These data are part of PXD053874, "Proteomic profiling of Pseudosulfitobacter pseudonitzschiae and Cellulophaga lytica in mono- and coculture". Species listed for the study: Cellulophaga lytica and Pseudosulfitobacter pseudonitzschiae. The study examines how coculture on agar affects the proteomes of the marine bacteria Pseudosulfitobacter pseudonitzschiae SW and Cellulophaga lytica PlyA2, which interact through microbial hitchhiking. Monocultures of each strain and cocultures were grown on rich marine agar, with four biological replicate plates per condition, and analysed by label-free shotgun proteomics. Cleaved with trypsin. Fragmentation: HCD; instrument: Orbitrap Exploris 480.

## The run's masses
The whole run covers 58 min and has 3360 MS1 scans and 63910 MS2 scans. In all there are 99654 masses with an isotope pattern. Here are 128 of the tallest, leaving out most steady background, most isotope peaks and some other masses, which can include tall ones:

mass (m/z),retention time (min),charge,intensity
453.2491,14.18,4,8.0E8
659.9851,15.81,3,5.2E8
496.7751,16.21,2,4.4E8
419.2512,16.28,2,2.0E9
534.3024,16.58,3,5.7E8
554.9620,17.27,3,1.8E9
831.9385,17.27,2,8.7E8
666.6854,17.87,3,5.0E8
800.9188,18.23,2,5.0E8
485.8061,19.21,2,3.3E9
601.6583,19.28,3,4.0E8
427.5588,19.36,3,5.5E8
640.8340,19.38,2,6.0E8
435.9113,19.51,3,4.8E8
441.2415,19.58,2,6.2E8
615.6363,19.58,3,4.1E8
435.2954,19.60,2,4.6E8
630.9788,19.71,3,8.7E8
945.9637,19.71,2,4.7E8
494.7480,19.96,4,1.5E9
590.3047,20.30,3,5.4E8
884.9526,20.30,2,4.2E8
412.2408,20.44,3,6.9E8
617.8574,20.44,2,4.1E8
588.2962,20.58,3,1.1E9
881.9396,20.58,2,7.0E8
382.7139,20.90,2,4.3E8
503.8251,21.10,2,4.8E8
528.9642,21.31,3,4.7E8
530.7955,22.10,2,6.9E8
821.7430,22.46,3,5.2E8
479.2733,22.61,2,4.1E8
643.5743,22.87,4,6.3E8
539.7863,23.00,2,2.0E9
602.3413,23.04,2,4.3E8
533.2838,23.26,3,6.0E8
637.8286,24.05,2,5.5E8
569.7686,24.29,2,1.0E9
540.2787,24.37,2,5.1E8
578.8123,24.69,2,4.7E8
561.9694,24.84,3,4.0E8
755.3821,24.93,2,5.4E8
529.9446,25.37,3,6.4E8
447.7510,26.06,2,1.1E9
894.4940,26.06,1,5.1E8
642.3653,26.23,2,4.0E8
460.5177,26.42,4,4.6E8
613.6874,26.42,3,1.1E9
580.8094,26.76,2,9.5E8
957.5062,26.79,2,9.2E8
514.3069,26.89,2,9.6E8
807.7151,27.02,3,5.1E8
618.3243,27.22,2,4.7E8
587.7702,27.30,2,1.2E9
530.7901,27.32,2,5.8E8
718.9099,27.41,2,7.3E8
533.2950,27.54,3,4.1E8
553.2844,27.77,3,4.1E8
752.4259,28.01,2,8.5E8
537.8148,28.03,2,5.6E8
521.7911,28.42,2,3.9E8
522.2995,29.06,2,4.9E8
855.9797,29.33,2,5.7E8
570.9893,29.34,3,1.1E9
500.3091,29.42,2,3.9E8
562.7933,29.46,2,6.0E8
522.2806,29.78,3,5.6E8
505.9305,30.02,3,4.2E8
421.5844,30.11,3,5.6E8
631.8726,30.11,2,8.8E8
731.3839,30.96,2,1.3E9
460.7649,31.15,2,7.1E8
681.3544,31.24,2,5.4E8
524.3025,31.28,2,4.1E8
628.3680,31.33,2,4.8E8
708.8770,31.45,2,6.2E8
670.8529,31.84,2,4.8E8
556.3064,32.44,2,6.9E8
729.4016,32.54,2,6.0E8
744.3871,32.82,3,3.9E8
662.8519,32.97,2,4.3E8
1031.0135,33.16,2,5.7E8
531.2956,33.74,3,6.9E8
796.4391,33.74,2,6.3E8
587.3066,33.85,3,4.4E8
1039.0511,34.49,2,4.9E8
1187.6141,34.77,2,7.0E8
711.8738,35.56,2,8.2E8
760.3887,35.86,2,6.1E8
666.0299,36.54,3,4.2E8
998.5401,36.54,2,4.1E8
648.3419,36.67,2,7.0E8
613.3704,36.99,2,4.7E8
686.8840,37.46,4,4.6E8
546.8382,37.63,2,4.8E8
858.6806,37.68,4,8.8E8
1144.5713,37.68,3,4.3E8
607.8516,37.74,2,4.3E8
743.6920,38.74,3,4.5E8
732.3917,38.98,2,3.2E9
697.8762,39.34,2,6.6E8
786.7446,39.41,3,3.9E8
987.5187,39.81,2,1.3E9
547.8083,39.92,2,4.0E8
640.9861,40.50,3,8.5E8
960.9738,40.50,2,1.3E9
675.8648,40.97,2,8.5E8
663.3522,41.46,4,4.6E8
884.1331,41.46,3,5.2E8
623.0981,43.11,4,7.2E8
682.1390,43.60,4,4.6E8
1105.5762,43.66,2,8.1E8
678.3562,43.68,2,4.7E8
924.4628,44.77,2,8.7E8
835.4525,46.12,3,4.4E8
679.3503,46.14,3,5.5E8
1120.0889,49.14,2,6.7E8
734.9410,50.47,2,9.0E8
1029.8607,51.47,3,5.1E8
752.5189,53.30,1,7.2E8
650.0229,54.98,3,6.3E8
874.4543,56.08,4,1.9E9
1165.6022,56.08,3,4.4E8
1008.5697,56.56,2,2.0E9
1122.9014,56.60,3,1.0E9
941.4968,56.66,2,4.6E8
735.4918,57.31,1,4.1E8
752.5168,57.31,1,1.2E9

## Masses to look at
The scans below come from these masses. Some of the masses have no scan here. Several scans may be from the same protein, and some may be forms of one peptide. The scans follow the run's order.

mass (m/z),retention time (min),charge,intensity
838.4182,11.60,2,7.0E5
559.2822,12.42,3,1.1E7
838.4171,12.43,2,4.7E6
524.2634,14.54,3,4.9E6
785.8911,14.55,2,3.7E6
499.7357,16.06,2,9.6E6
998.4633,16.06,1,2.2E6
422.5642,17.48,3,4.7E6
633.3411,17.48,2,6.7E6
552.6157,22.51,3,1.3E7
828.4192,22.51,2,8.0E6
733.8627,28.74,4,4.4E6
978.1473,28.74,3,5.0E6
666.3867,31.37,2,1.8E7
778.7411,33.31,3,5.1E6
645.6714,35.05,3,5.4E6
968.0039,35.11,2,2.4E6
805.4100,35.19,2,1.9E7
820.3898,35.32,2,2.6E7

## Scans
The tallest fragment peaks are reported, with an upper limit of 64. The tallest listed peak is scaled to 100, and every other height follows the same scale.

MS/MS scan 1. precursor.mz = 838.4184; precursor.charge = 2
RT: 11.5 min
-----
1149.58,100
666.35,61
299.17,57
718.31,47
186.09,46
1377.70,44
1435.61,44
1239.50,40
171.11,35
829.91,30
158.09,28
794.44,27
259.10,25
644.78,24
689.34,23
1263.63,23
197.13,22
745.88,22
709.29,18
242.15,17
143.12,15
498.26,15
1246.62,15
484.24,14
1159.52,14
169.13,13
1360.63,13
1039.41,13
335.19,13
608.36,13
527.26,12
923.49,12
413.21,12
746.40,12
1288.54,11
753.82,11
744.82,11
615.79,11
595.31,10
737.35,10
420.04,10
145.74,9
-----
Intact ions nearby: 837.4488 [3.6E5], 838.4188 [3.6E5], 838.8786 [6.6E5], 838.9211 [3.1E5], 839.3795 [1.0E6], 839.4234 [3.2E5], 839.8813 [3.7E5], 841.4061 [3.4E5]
Interpretation: NAINNPEEKPAYSTK
Estimated confidence: 99%
Protein: Redoxin domain protein (Celly_2267, F0RG96)
What each peak is: 158.09 a2; 186.09 b2; 259.10 internal EE; 299.17 b3; 335.19 y3; 413.21 b4; 498.26 y4; 527.26 b5; 666.35 y6; 689.34 y12++; 745.88 y13++; 794.44 y7; 829.91 prec-NH3++; 923.49 y8; 1149.58 y10; 1246.62 y11-NH3; 1263.63 y11; 1360.63 y12-NH3

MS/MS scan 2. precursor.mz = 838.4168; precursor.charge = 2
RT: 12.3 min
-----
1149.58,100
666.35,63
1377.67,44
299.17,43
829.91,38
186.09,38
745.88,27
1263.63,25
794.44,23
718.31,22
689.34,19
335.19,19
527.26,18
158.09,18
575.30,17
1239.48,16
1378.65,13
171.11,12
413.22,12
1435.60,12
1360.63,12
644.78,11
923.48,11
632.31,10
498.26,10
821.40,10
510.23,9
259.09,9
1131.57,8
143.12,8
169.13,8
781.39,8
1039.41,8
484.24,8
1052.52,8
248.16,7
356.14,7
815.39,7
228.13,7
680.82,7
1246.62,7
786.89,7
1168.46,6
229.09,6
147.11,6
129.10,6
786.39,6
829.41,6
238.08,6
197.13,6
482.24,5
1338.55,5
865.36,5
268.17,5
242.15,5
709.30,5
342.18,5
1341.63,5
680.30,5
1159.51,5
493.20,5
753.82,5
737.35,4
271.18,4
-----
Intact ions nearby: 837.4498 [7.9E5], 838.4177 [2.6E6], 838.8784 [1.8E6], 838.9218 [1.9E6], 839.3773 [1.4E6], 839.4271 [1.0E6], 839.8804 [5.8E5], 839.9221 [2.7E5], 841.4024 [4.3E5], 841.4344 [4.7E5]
Same precursor as scan 1. Shared peaks include scan 1's y4, y6, y7, y8, y10, y11, y12++ and y13++.
Interpretation: NAINNPEEKPAYSTK
Estimated confidence: 99%
Protein: Redoxin domain protein (Celly_2267, F0RG96)
What each peak is: 129.10 y1-H2O; 147.11 y1; 158.09 a2; 186.09 b2; 228.13 internal IN; 229.09 internal NN; 248.16 y2; 259.09 internal EE; 271.18 a3; 299.17 b3; 335.19 y3; 342.18 internal INN; 356.14 internal PEE; 413.22 b4; 484.24 internal PEEK; 498.26 y4; 510.23 b5-NH3; 527.26 b5; 575.30 y10++; 632.31 y11++; 666.35 y6; 680.82 y12-NH3++; 689.34 y12++; 737.35 y13-NH3++; 745.88 y13++; 781.39 y14++; 794.44 y7; 829.41 prec-H2O++; 829.91 prec-NH3++; 865.36 b8-NH3; 923.48 y8; 1052.52 y9; 1131.57 y10-H2O; 1149.58 y10; 1246.62 y11-NH3; 1263.63 y11; 1341.63 b12; 1360.63 y12-NH3; 1377.67 y12

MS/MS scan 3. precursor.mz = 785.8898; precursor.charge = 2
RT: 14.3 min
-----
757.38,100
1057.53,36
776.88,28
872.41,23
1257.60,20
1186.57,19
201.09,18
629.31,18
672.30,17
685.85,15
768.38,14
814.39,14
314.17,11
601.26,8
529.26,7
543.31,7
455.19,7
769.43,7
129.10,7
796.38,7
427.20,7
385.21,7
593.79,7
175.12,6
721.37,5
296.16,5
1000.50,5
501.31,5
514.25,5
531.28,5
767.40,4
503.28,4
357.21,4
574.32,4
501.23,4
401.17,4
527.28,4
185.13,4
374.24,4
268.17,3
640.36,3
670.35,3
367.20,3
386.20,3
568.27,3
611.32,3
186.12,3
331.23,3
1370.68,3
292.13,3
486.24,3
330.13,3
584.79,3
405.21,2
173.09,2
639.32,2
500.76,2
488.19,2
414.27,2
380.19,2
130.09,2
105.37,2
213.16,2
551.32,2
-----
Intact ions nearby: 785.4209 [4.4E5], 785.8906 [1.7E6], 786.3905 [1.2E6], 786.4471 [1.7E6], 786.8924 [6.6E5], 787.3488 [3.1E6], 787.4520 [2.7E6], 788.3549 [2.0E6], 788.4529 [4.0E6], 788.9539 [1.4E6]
Interpretation: EAIAEGKDPELNER
Estimated confidence: 99%
Protein: Redoxin domain protein (Celly_2267, F0RG96)
What each peak is: 173.09 a2; 175.12 y1; 185.13 internal AI; 186.12 internal GK; 201.09 b2; 296.16 b3-H2O; 314.17 b3; 357.21 a4; 367.20 b4-H2O; 385.21 b4; 386.20 internal AEGK; 500.76 y8++; 514.25 b5; 529.26 y9++; 531.28 y4; 568.27 b11-H2O++; 584.79 y10-H2O++; 593.79 y10++; 629.31 y11++; 685.85 y12++; 721.37 y13++; 757.38 y6; 776.88 prec-H2O++; 796.38 b8-H2O; 814.39 b8; 872.41 y7; 1000.50 y8; 1057.53 y9; 1186.57 y10; 1257.60 y11; 1370.68 y12

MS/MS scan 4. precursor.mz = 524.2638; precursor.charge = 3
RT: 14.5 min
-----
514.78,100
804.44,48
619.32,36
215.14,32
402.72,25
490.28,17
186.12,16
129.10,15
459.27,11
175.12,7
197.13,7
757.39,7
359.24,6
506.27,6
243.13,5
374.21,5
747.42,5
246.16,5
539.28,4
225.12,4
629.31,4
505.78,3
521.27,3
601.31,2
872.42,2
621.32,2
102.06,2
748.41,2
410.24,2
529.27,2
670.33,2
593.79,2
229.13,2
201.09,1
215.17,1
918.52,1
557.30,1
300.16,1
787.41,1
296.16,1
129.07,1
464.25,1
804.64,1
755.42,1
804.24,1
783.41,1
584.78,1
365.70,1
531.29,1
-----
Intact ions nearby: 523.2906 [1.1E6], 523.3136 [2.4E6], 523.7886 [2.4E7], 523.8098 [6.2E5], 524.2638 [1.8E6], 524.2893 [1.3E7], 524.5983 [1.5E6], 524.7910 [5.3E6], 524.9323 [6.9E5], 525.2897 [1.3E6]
The same neutral mass as scan 3, at another charge and at about the same time. Shared peaks include scan 3's b2, y1, y4, y6, y7, y9++, y10++ and y11++.
Interpretation: EAIAEGKDPELNER
Estimated confidence: 90%
Protein: Redoxin domain protein (Celly_2267, F0RG96)
What each peak is: 102.06 a1; 175.12 y1; 201.09 b2; 296.16 b3-H2O; 529.27 y9++; 531.29 y4; 584.78 y10-H2O++; 593.79 y10++; 629.31 y11++; 757.39 y6; 872.42 y7

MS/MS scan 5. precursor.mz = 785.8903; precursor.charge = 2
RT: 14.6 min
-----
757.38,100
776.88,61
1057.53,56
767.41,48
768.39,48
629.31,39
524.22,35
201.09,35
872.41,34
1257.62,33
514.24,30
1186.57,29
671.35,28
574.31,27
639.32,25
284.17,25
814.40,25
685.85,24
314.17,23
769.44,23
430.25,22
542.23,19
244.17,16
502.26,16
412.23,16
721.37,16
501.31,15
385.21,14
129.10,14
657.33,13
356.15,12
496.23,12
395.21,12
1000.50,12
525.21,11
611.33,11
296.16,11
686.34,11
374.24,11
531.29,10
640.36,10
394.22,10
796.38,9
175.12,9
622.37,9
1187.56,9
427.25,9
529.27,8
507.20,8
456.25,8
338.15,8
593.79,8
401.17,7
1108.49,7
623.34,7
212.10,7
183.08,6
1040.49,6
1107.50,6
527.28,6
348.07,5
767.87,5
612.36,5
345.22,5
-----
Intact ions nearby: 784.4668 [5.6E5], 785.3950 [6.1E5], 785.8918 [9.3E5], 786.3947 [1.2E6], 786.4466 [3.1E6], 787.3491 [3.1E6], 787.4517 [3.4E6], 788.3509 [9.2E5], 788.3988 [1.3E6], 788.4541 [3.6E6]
Same precursor as scan 3 and at about the same time. Shared peaks include that scan's y9, y9++, y10, y10++, y11, y11++, y12++ and y13++.
Interpretation: EAIAEGKDPELNER
Estimated confidence: 99%
Protein: Redoxin domain protein (Celly_2267, F0RG96)
What each peak is: 175.12 y1; 183.08 b2-H2O; 201.09 b2; 296.16 b3-H2O; 314.17 b3; 385.21 b4; 514.24 b5; 529.27 y9++; 531.29 y4; 593.79 y10++; 629.31 y11++; 685.85 y12++; 721.37 y13++; 757.38 y6; 776.88 prec-H2O++; 796.38 b8-H2O; 814.40 b8; 872.41 y7; 1000.50 y8; 1040.49 b10; 1057.53 y9; 1186.57 y10; 1257.62 y11

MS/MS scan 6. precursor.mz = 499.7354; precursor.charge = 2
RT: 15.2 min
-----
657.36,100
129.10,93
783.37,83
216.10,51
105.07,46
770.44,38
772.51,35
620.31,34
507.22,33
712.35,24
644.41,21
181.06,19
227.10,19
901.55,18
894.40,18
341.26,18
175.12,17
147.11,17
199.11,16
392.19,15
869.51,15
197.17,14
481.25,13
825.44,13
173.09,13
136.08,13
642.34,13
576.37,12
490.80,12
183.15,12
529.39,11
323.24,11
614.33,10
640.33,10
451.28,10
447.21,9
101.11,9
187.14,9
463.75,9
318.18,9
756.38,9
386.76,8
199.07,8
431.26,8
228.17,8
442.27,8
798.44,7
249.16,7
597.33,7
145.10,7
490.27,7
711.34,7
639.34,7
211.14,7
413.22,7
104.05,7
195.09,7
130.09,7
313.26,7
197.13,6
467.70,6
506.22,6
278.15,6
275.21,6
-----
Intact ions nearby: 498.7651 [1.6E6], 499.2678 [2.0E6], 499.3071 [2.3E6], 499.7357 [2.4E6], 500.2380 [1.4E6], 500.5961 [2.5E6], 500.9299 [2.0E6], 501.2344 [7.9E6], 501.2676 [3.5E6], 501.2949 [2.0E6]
Interpretation: SQYIDNMK
Estimated confidence: 99%
Protein: Redoxin domain protein (Celly_2267, F0RG96)
What each peak is: 101.11 Imm-K; 104.05 Imm-M; 129.10 y1-H2O; 130.09 y1-NH3; 136.08 Imm-Y; 147.11 y1; 199.07 b2-NH3; 216.10 b2; 278.15 y2; 392.19 y3; 447.21 y7-H2O++; 506.22 internal YIDN; 507.22 y4; 620.31 y5; 783.37 y6; 894.40 y7-NH3

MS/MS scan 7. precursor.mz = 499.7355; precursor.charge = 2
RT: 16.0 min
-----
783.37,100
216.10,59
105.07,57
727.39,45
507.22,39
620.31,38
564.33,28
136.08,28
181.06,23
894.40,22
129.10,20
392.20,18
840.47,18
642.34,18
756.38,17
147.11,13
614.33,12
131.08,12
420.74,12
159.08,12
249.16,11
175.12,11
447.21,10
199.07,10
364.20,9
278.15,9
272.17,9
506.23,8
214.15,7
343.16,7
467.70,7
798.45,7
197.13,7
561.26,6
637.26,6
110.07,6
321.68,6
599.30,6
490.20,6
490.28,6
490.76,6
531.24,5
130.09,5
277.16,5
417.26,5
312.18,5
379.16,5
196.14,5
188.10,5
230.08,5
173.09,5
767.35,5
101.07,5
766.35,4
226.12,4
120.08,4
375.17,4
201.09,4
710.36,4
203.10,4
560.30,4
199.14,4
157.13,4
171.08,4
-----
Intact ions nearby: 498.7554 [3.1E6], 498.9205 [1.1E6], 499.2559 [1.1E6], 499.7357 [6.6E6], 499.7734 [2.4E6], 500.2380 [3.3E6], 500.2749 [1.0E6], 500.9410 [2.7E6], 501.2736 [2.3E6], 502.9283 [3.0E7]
The same precursor as scan 6. Recurring here: scan 6's b2, y1, y2, y3, y4, y5 and y6.
Interpretation: SQYIDNMK
Estimated confidence: 99%
Protein: Redoxin domain protein (Celly_2267, F0RG96)
What each peak is: 101.07 Imm-Q; 129.10 y1-H2O; 130.09 y1-NH3; 136.08 Imm-Y; 147.11 y1; 188.10 a2; 199.07 b2-NH3; 216.10 b2; 230.08 internal DN; 249.16 internal YI-CO; 277.16 internal YI; 278.15 y2; 343.16 internal IDN; 375.17 y3-NH3; 379.16 b3; 392.20 y3; 447.21 y7-H2O++; 490.20 y4-NH3; 506.23 internal YIDN; 507.22 y4; 620.31 y5; 766.35 y6-NH3; 783.37 y6; 894.40 y7-NH3

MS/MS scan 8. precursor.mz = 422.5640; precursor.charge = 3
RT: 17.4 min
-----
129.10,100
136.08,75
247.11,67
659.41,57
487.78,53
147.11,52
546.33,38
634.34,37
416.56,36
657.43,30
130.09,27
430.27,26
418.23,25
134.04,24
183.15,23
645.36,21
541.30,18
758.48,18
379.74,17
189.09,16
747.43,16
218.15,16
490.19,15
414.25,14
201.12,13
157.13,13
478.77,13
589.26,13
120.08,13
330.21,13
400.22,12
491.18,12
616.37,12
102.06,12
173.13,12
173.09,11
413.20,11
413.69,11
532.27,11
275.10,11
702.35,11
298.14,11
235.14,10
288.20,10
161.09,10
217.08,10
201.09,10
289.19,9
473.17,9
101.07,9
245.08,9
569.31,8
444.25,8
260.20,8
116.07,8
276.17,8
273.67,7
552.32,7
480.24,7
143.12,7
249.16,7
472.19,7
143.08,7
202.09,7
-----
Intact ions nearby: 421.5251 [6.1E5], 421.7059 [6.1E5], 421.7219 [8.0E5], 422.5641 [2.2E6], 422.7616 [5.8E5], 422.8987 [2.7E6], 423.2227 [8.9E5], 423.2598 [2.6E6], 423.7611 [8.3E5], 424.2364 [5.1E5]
Interpretation: QYDTVLKEAAK
Estimated confidence: 99%
Protein: Redoxin domain protein (Celly_2267, F0RG96)
What each peak is: 101.07 a1; 102.06 Imm-E; 129.10 y1-H2O; 130.09 y1-NH3; 136.08 Imm-Y; 143.08 internal AA; 147.11 y1; 173.09 internal EA-CO; 189.09 internal DT-CO; 201.09 internal EA; 201.12 y2-NH3; 217.08 internal DT; 218.15 y2; 273.67 y5++; 275.10 b2-NH3; 289.19 y3; 330.21 y6++; 379.74 y7++; 400.22 y4-H2O; 416.56 prec-H2O+++; 418.23 y4; 430.27 y8++; 478.77 y9-H2O++; 480.24 b8-H2O++; 487.78 y9++; 490.19 b4-H2O; 491.18 b4-NH3; 546.33 y5; 569.31 y10++; 589.26 b5-H2O; 659.41 y6; 702.35 b6-H2O; 758.48 y7

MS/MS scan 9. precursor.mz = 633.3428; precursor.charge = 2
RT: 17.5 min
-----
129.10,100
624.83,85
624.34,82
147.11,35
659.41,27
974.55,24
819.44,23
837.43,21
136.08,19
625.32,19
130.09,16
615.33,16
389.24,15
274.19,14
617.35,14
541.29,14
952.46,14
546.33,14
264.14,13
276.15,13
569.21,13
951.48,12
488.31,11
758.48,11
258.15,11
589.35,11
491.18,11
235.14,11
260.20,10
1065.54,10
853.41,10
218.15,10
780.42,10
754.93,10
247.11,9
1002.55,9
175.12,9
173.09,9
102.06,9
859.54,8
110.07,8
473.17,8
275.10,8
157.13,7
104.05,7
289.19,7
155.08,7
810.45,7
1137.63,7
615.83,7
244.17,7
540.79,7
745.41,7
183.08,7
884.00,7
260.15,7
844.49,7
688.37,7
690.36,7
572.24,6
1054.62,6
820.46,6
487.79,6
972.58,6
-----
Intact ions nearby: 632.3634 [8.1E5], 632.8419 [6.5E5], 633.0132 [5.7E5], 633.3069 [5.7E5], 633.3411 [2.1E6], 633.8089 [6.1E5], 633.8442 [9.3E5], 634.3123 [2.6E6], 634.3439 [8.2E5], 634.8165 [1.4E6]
Same neutral mass as scan 8, in a different charge state and at about the same time. Recurring here: that scan's y1, y2, y3, y5, y6, y7 and y9++.
Interpretation: QYDTVLKEAAK
Estimated confidence: 99%
Protein: Redoxin domain protein (Celly_2267, F0RG96)
What each peak is: 102.06 Imm-E; 129.10 y1-H2O; 130.09 y1-NH3; 136.08 Imm-Y; 147.11 y1; 218.15 y2; 258.15 internal KE; 264.14 a2; 275.10 b2-NH3; 289.19 y3; 487.79 y9++; 491.18 b4-NH3; 546.33 y5; 624.34 prec-H2O++; 624.83 prec-NH3++; 659.41 y6; 758.48 y7; 859.54 y8; 974.55 y9; 1137.63 y10

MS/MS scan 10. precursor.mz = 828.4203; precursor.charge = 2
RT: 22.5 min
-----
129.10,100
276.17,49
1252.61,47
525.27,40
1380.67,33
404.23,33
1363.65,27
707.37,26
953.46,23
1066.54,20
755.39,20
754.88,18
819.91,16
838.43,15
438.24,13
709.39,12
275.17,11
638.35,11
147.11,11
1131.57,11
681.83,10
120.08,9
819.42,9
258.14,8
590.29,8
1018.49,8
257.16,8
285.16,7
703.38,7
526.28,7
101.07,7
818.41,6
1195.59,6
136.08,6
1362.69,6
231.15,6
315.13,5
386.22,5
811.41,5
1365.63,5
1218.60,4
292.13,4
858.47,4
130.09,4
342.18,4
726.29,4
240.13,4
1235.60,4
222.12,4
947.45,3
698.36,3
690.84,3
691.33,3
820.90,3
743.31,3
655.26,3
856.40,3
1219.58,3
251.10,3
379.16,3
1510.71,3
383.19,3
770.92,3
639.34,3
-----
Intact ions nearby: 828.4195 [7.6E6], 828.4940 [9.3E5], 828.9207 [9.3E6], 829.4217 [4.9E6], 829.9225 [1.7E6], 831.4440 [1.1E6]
Interpretation: FKQGEIDEAISYQK
Estimated confidence: 99%
Protein: Redoxin domain protein (Celly_2267, F0RG96)
What each peak is: 101.07 Imm-Q; 120.08 Imm-F; 129.10 y1-H2O; 130.09 y1-NH3; 136.08 Imm-Y; 147.11 y1; 251.10 internal SY; 257.16 y2-H2O; 275.17 y2; 276.17 b2; 292.13 internal YQ; 315.13 internal QGE; 379.16 internal SYQ; 386.22 b3-H2O; 404.23 b3; 438.24 y3; 525.27 y4; 590.29 b5; 638.35 y5; 681.83 y12-H2O++; 690.84 y12++; 691.33 b12++; 703.38 b6; 709.39 y6; 754.88 y13++; 755.39 y13++ 13C; 818.41 b7; 819.42 prec-H2O++; 819.91 prec-NH3++; 838.43 y7; 947.45 b8; 953.46 y8; 1018.49 b9; 1066.54 y9; 1131.57 b10; 1195.59 y10; 1218.60 b11; 1252.61 y11; 1363.65 b12-H2O; 1380.67 y12

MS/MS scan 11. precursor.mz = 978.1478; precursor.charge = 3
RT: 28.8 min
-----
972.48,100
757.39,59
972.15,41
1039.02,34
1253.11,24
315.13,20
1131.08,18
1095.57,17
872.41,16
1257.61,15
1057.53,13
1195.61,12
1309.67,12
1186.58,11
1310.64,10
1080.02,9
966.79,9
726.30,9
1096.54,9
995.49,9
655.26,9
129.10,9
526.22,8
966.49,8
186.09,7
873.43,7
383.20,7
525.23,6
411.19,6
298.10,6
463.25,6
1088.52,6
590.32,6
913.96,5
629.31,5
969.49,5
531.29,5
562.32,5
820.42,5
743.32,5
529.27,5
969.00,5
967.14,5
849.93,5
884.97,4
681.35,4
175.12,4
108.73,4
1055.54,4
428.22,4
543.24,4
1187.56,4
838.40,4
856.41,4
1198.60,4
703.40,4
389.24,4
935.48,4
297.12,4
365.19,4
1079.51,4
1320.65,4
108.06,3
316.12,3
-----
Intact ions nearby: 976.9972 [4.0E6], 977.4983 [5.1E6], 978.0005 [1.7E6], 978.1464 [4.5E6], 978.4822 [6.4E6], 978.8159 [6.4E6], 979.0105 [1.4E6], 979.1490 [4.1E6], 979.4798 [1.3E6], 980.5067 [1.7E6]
Compared with scan 4, this peptide measures about 1361.65 Da heavier. The peaks in common include that scan's y1, y4, y6, y7, y9++ and y11++.
Interpretation: QGEIDEAISYQKEAIAEGKDPELNER
Estimated confidence: 99%
Protein: Redoxin domain protein (Celly_2267, F0RG96)
What each peak is: 175.12 y1; 186.09 b2; 297.12 b3-H2O; 298.10 b3-NH3; 315.13 b3; 411.19 b4-NH3; 428.22 b4; 525.23 b5-H2O; 526.22 b5-NH3; 529.27 y9++; 531.29 y4; 543.24 b5; 629.31 y11++; 655.26 b6-NH3; 726.30 b7-NH3; 743.32 b7; 757.39 y6; 838.40 b15++; 849.93 y15++; 856.41 b8; 872.41 y7; 913.96 y16++; 972.15 prec-H2O+++; 972.48 prec-NH3+++; 995.49 y17++; 1039.02 y18++; 1057.53 y9; 1079.51 b20-H2O++; 1080.02 b20-NH3++; 1088.52 b20++; 1095.57 y19++; 1131.08 y20++; 1186.58 y10; 1195.61 y21++; 1253.11 y22++; 1257.61 y11; 1309.67 y23++

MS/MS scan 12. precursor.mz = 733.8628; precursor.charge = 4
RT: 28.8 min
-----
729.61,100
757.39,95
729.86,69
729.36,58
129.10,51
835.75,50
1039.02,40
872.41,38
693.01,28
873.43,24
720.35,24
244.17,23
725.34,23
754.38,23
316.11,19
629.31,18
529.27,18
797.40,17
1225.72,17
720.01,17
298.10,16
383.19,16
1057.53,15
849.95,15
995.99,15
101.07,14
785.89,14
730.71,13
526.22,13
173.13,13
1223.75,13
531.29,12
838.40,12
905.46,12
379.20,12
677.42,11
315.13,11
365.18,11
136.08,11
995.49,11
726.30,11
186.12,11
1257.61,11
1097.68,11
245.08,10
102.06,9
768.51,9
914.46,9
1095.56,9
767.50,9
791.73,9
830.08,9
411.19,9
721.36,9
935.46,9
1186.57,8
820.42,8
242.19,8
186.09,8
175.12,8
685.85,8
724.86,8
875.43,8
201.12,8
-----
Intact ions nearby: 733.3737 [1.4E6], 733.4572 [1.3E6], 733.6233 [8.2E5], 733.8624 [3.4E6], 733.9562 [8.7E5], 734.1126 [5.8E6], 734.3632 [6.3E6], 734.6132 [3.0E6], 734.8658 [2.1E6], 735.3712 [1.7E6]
The same neutral mass as scan 11, at another charge and at about the same time. The peaks in common include that scan's y9++, y10, y11, y11++, y15++, y17++, y18++ and y19++.
Interpretation: QGEIDEAISYQKEAIAEGKDPELNER
Estimated confidence: 99%
Protein: Redoxin domain protein (Celly_2267, F0RG96)
What each peak is: 101.07 a1; 102.06 Imm-E; 136.08 Imm-Y; 173.13 internal IS-CO; 175.12 y1; 186.09 b2; 186.12 internal GK; 201.12 internal IS; 245.08 internal DE; 298.10 b3-NH3; 315.13 b3; 316.11 internal DEA; 379.20 y6++; 411.19 b4-NH3; 526.22 b5-NH3; 529.27 y9++; 531.29 y4; 629.31 y11++; 685.85 y12++; 693.01 y18+++; 721.36 y13++; 726.30 b7-NH3; 729.36 prec-H2O++++; 729.61 prec-NH3++++; 729.86 prec-NH3++++ 13C; 730.71 y19+++; 754.38 y20+++; 757.39 y6; 785.89 y14++; 797.40 y21+++; 835.75 y22+++; 838.40 b15++; 849.95 y15++; 872.41 y7; 873.43 y23+++; 905.46 y16-NH3++; 935.46 y25+++; 995.49 y17++; 995.99 y17++ 13C; 1039.02 y18++; 1057.53 y9; 1095.56 y19++; 1186.57 y10; 1257.61 y11

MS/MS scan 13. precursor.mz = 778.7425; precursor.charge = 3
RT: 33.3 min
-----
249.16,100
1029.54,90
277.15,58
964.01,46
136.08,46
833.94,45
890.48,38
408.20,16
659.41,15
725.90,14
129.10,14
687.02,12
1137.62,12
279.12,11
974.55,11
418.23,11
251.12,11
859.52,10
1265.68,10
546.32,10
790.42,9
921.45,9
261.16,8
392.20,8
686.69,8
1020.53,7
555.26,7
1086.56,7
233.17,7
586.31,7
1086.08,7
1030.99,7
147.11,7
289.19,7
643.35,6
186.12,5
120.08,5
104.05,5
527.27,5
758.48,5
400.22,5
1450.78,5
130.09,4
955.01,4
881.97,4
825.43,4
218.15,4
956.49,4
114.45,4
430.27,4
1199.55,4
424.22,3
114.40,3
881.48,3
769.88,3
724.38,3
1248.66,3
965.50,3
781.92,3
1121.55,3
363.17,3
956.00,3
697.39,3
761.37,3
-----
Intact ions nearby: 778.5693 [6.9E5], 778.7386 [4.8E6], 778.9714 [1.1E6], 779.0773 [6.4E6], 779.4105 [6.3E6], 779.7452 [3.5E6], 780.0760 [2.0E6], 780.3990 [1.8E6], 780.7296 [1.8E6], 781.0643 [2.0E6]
Against scan 9, the neutral mass is about 1068.53 Da heavier. Recurring here: scan 9's y2, y3, y5, y6, y7, y8, y9 and y10.
Interpretation: YIMFLSEGKQYDTVLKEAAK
Estimated confidence: 99%
Protein: Redoxin domain protein (Celly_2267, F0RG96)
What each peak is: 104.05 Imm-M; 120.08 Imm-F; 129.10 y1-H2O; 130.09 y1-NH3; 136.08 Imm-Y; 147.11 y1; 186.12 internal GK; 218.15 y2; 233.17 internal FL-CO; 249.16 a2; 251.12 internal MF-CO; 261.16 internal FL; 277.15 b2; 279.12 internal MF; 289.19 y3; 392.20 internal IMF; 400.22 y4-H2O; 408.20 b3; 418.23 y4; 430.27 y8++; 527.27 a4; 546.32 y5; 555.26 b4; 659.41 y6; 686.69 y18+++; 687.02 y18+++ 13C; 697.39 y12++; 724.38 y19+++; 725.90 y13++; 758.48 y7; 790.42 y14++; 833.94 y15++; 859.52 y8; 881.48 y16-H2O++; 881.97 y16-NH3++; 890.48 y16++; 955.01 y17-H2O++; 964.01 y17++; 974.55 y9; 1020.53 y18-H2O++; 1029.54 y18++; 1086.08 y19++; 1137.62 y10; 1248.66 y11-NH3; 1265.68 y11; 1450.78 y13

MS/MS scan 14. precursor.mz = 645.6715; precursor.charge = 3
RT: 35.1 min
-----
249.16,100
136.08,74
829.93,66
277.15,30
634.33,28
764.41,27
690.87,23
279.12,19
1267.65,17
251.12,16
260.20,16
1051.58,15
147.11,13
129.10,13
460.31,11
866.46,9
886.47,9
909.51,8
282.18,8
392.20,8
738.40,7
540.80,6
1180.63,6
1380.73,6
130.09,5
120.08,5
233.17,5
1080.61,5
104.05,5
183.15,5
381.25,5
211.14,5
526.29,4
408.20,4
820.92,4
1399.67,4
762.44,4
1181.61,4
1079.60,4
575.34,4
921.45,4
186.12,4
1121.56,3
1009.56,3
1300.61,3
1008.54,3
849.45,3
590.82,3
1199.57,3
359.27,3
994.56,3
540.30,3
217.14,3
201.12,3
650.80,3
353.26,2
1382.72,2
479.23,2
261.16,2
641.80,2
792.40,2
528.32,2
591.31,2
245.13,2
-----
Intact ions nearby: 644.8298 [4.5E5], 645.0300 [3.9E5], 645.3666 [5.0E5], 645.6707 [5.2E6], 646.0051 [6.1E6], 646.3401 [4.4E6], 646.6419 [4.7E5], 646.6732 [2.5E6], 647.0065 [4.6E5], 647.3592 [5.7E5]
Compared with scan 13, this peptide measures about 399.21 Da lighter. Recurring here: that scan's b2, b3 and y1. Shifted by that mass: that scan's y6 to 260.20 (y2 here), y7 to 359.27 (y3 here), y8 to 460.31 (y4 here), y9 to 575.34 (y5 here), y10 to 738.40 (y6 here).
Interpretation: YIMFLSEGKQYDTVLK
Estimated confidence: 99%
Protein: Redoxin domain protein (Celly_2267, F0RG96)
What each peak is: 104.05 Imm-M; 120.08 Imm-F; 129.10 y1-H2O; 130.09 y1-NH3; 136.08 Imm-Y; 147.11 y1; 186.12 internal GK; 201.12 internal LS; 217.14 internal IM-CO; 233.17 internal FL-CO; 245.13 internal IM; 249.16 a2; 251.12 internal MF-CO; 260.20 y2; 261.16 internal FL; 277.15 b2; 279.12 internal MF; 359.27 y3; 392.20 internal IMF; 408.20 b3; 460.31 y4; 479.23 internal MFLS; 526.29 y9++; 575.34 y5; 590.82 y10++; 634.33 y11++; 690.87 y12++; 738.40 y6; 764.41 y13++; 820.92 y14-H2O++; 829.93 y14++; 866.46 y7; 886.47 y15++; 994.56 y8; 1051.58 y9; 1180.63 y10; 1267.65 y11; 1380.73 y12

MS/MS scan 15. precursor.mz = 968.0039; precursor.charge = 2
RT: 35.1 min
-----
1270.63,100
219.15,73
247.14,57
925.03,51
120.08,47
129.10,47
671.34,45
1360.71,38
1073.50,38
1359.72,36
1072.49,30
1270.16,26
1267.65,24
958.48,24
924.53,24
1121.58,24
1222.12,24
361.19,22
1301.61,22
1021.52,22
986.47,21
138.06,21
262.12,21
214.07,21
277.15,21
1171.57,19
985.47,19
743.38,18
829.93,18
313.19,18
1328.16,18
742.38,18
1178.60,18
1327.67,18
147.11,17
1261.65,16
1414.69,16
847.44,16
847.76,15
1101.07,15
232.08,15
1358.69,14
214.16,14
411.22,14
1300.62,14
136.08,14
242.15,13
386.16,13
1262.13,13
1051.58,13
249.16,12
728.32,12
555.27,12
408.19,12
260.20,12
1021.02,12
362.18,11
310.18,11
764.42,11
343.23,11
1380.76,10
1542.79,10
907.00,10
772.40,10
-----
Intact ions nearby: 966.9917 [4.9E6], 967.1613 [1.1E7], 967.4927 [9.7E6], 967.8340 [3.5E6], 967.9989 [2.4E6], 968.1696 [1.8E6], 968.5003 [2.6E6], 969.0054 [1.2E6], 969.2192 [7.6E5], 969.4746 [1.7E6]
Same neutral mass as scan 14, in a different charge state and at about the same time. Recurring here: that scan's b2, b3, y1, y2, y9, y11, y12 and y14++.
Interpretation: YIMFLSEGKQYDTVLK
Estimated confidence: 90%
Protein: Redoxin domain protein (Celly_2267, F0RG96)
What each peak is: 120.08 Imm-F; 129.10 y1-H2O; 136.08 Imm-Y; 147.11 y1; 249.16 a2; 260.20 y2; 277.15 b2; 408.19 b3; 555.27 b4; 829.93 y14++; 1051.58 y9; 1267.65 y11; 1380.76 y12
Probably mixed in: VFNPSNSINDGVIKLEVSGGEAPYTYK (3+), giving 247.14 b2; 310.18 y2; 361.19 b3; 411.22 y3; 671.34 y5; 742.38 y6; 985.47 y9; 1072.49 y10; 1171.57 y11

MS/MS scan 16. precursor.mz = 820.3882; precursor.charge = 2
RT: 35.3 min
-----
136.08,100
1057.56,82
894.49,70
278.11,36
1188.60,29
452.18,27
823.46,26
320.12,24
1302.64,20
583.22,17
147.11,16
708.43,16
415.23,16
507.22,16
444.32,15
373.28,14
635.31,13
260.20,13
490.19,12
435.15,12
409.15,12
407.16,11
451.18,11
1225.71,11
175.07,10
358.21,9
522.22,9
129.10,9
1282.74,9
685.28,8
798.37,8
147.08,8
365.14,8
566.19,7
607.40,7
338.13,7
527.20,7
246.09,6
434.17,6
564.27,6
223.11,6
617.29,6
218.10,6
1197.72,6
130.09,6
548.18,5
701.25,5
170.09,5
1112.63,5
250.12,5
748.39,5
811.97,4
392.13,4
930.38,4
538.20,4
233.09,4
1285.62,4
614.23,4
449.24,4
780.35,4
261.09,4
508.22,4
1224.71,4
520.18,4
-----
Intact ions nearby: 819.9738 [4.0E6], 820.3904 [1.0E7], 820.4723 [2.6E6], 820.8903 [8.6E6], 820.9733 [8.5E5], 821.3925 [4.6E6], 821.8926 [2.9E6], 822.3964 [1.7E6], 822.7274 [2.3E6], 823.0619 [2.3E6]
Interpretation: SSYNMYADTYALIK
Estimated confidence: 99%
Protein: Redoxin domain protein (Celly_2267, F0RG96)
What each peak is: 129.10 y1-H2O; 130.09 y1-NH3; 136.08 Imm-Y; 147.08 a2; 147.11 y1; 175.07 b2; 218.10 internal NM-CO; 246.09 internal NM; 250.12 internal YN-CO; 260.20 y2; 278.11 internal YN; 320.12 b3-H2O; 338.13 b3; 365.14 internal SYN; 373.28 y3; 409.15 internal YNM; 434.17 b4-H2O; 435.15 b4-NH3; 444.32 y4; 449.24 internal TYAL; 451.18 internal YADT; 452.18 b4; 566.19 b5-NH3; 583.22 b5; 708.43 y6; 823.46 y7; 894.49 y8; 1057.56 y9; 1188.60 y10; 1285.62 y11-NH3; 1302.64 y11

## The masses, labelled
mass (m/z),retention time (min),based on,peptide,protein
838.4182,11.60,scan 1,NAINNPEEKPAYSTK,Redoxin domain protein (F0RG96)
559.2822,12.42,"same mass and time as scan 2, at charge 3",NAINNPEEKPAYSTK,Redoxin domain protein (F0RG96)
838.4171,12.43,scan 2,NAINNPEEKPAYSTK,Redoxin domain protein (F0RG96)
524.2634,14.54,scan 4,EAIAEGKDPELNER,Redoxin domain protein (F0RG96)
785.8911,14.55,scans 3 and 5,EAIAEGKDPELNER,Redoxin domain protein (F0RG96)
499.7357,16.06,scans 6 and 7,SQYIDNMK,Redoxin domain protein (F0RG96)
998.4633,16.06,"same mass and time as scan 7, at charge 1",SQYIDNMK,Redoxin domain protein (F0RG96)
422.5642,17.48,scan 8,QYDTVLKEAAK,Redoxin domain protein (F0RG96)
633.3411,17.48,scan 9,QYDTVLKEAAK,Redoxin domain protein (F0RG96)
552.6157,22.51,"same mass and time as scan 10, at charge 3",FKQGEIDEAISYQK,Redoxin domain protein (F0RG96)
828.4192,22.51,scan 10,FKQGEIDEAISYQK,Redoxin domain protein (F0RG96)
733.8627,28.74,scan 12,QGEIDEAISYQKEAIAEGKDPELNER,Redoxin domain protein (F0RG96)
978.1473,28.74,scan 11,QGEIDEAISYQKEAIAEGKDPELNER,Redoxin domain protein (F0RG96)
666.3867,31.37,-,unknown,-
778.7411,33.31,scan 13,YIMFLSEGKQYDTVLKEAAK,Redoxin domain protein (F0RG96)
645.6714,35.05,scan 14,YIMFLSEGKQYDTVLK,Redoxin domain protein (F0RG96)
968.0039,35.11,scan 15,YIMFLSEGKQYDTVLK,Redoxin domain protein (F0RG96)
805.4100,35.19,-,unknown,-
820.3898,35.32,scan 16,SSYNMYADTYALIK,Redoxin domain protein (F0RG96)

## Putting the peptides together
- Scans 1, 2, 3, 4, 5, 6, 7, 8, 9, 10, 11, 12, 13, 14, 15 and 16: 9 peptides of Redoxin domain protein (Celly_2267, F0RG96). These scans cover residues 346-430 of its 638 residues.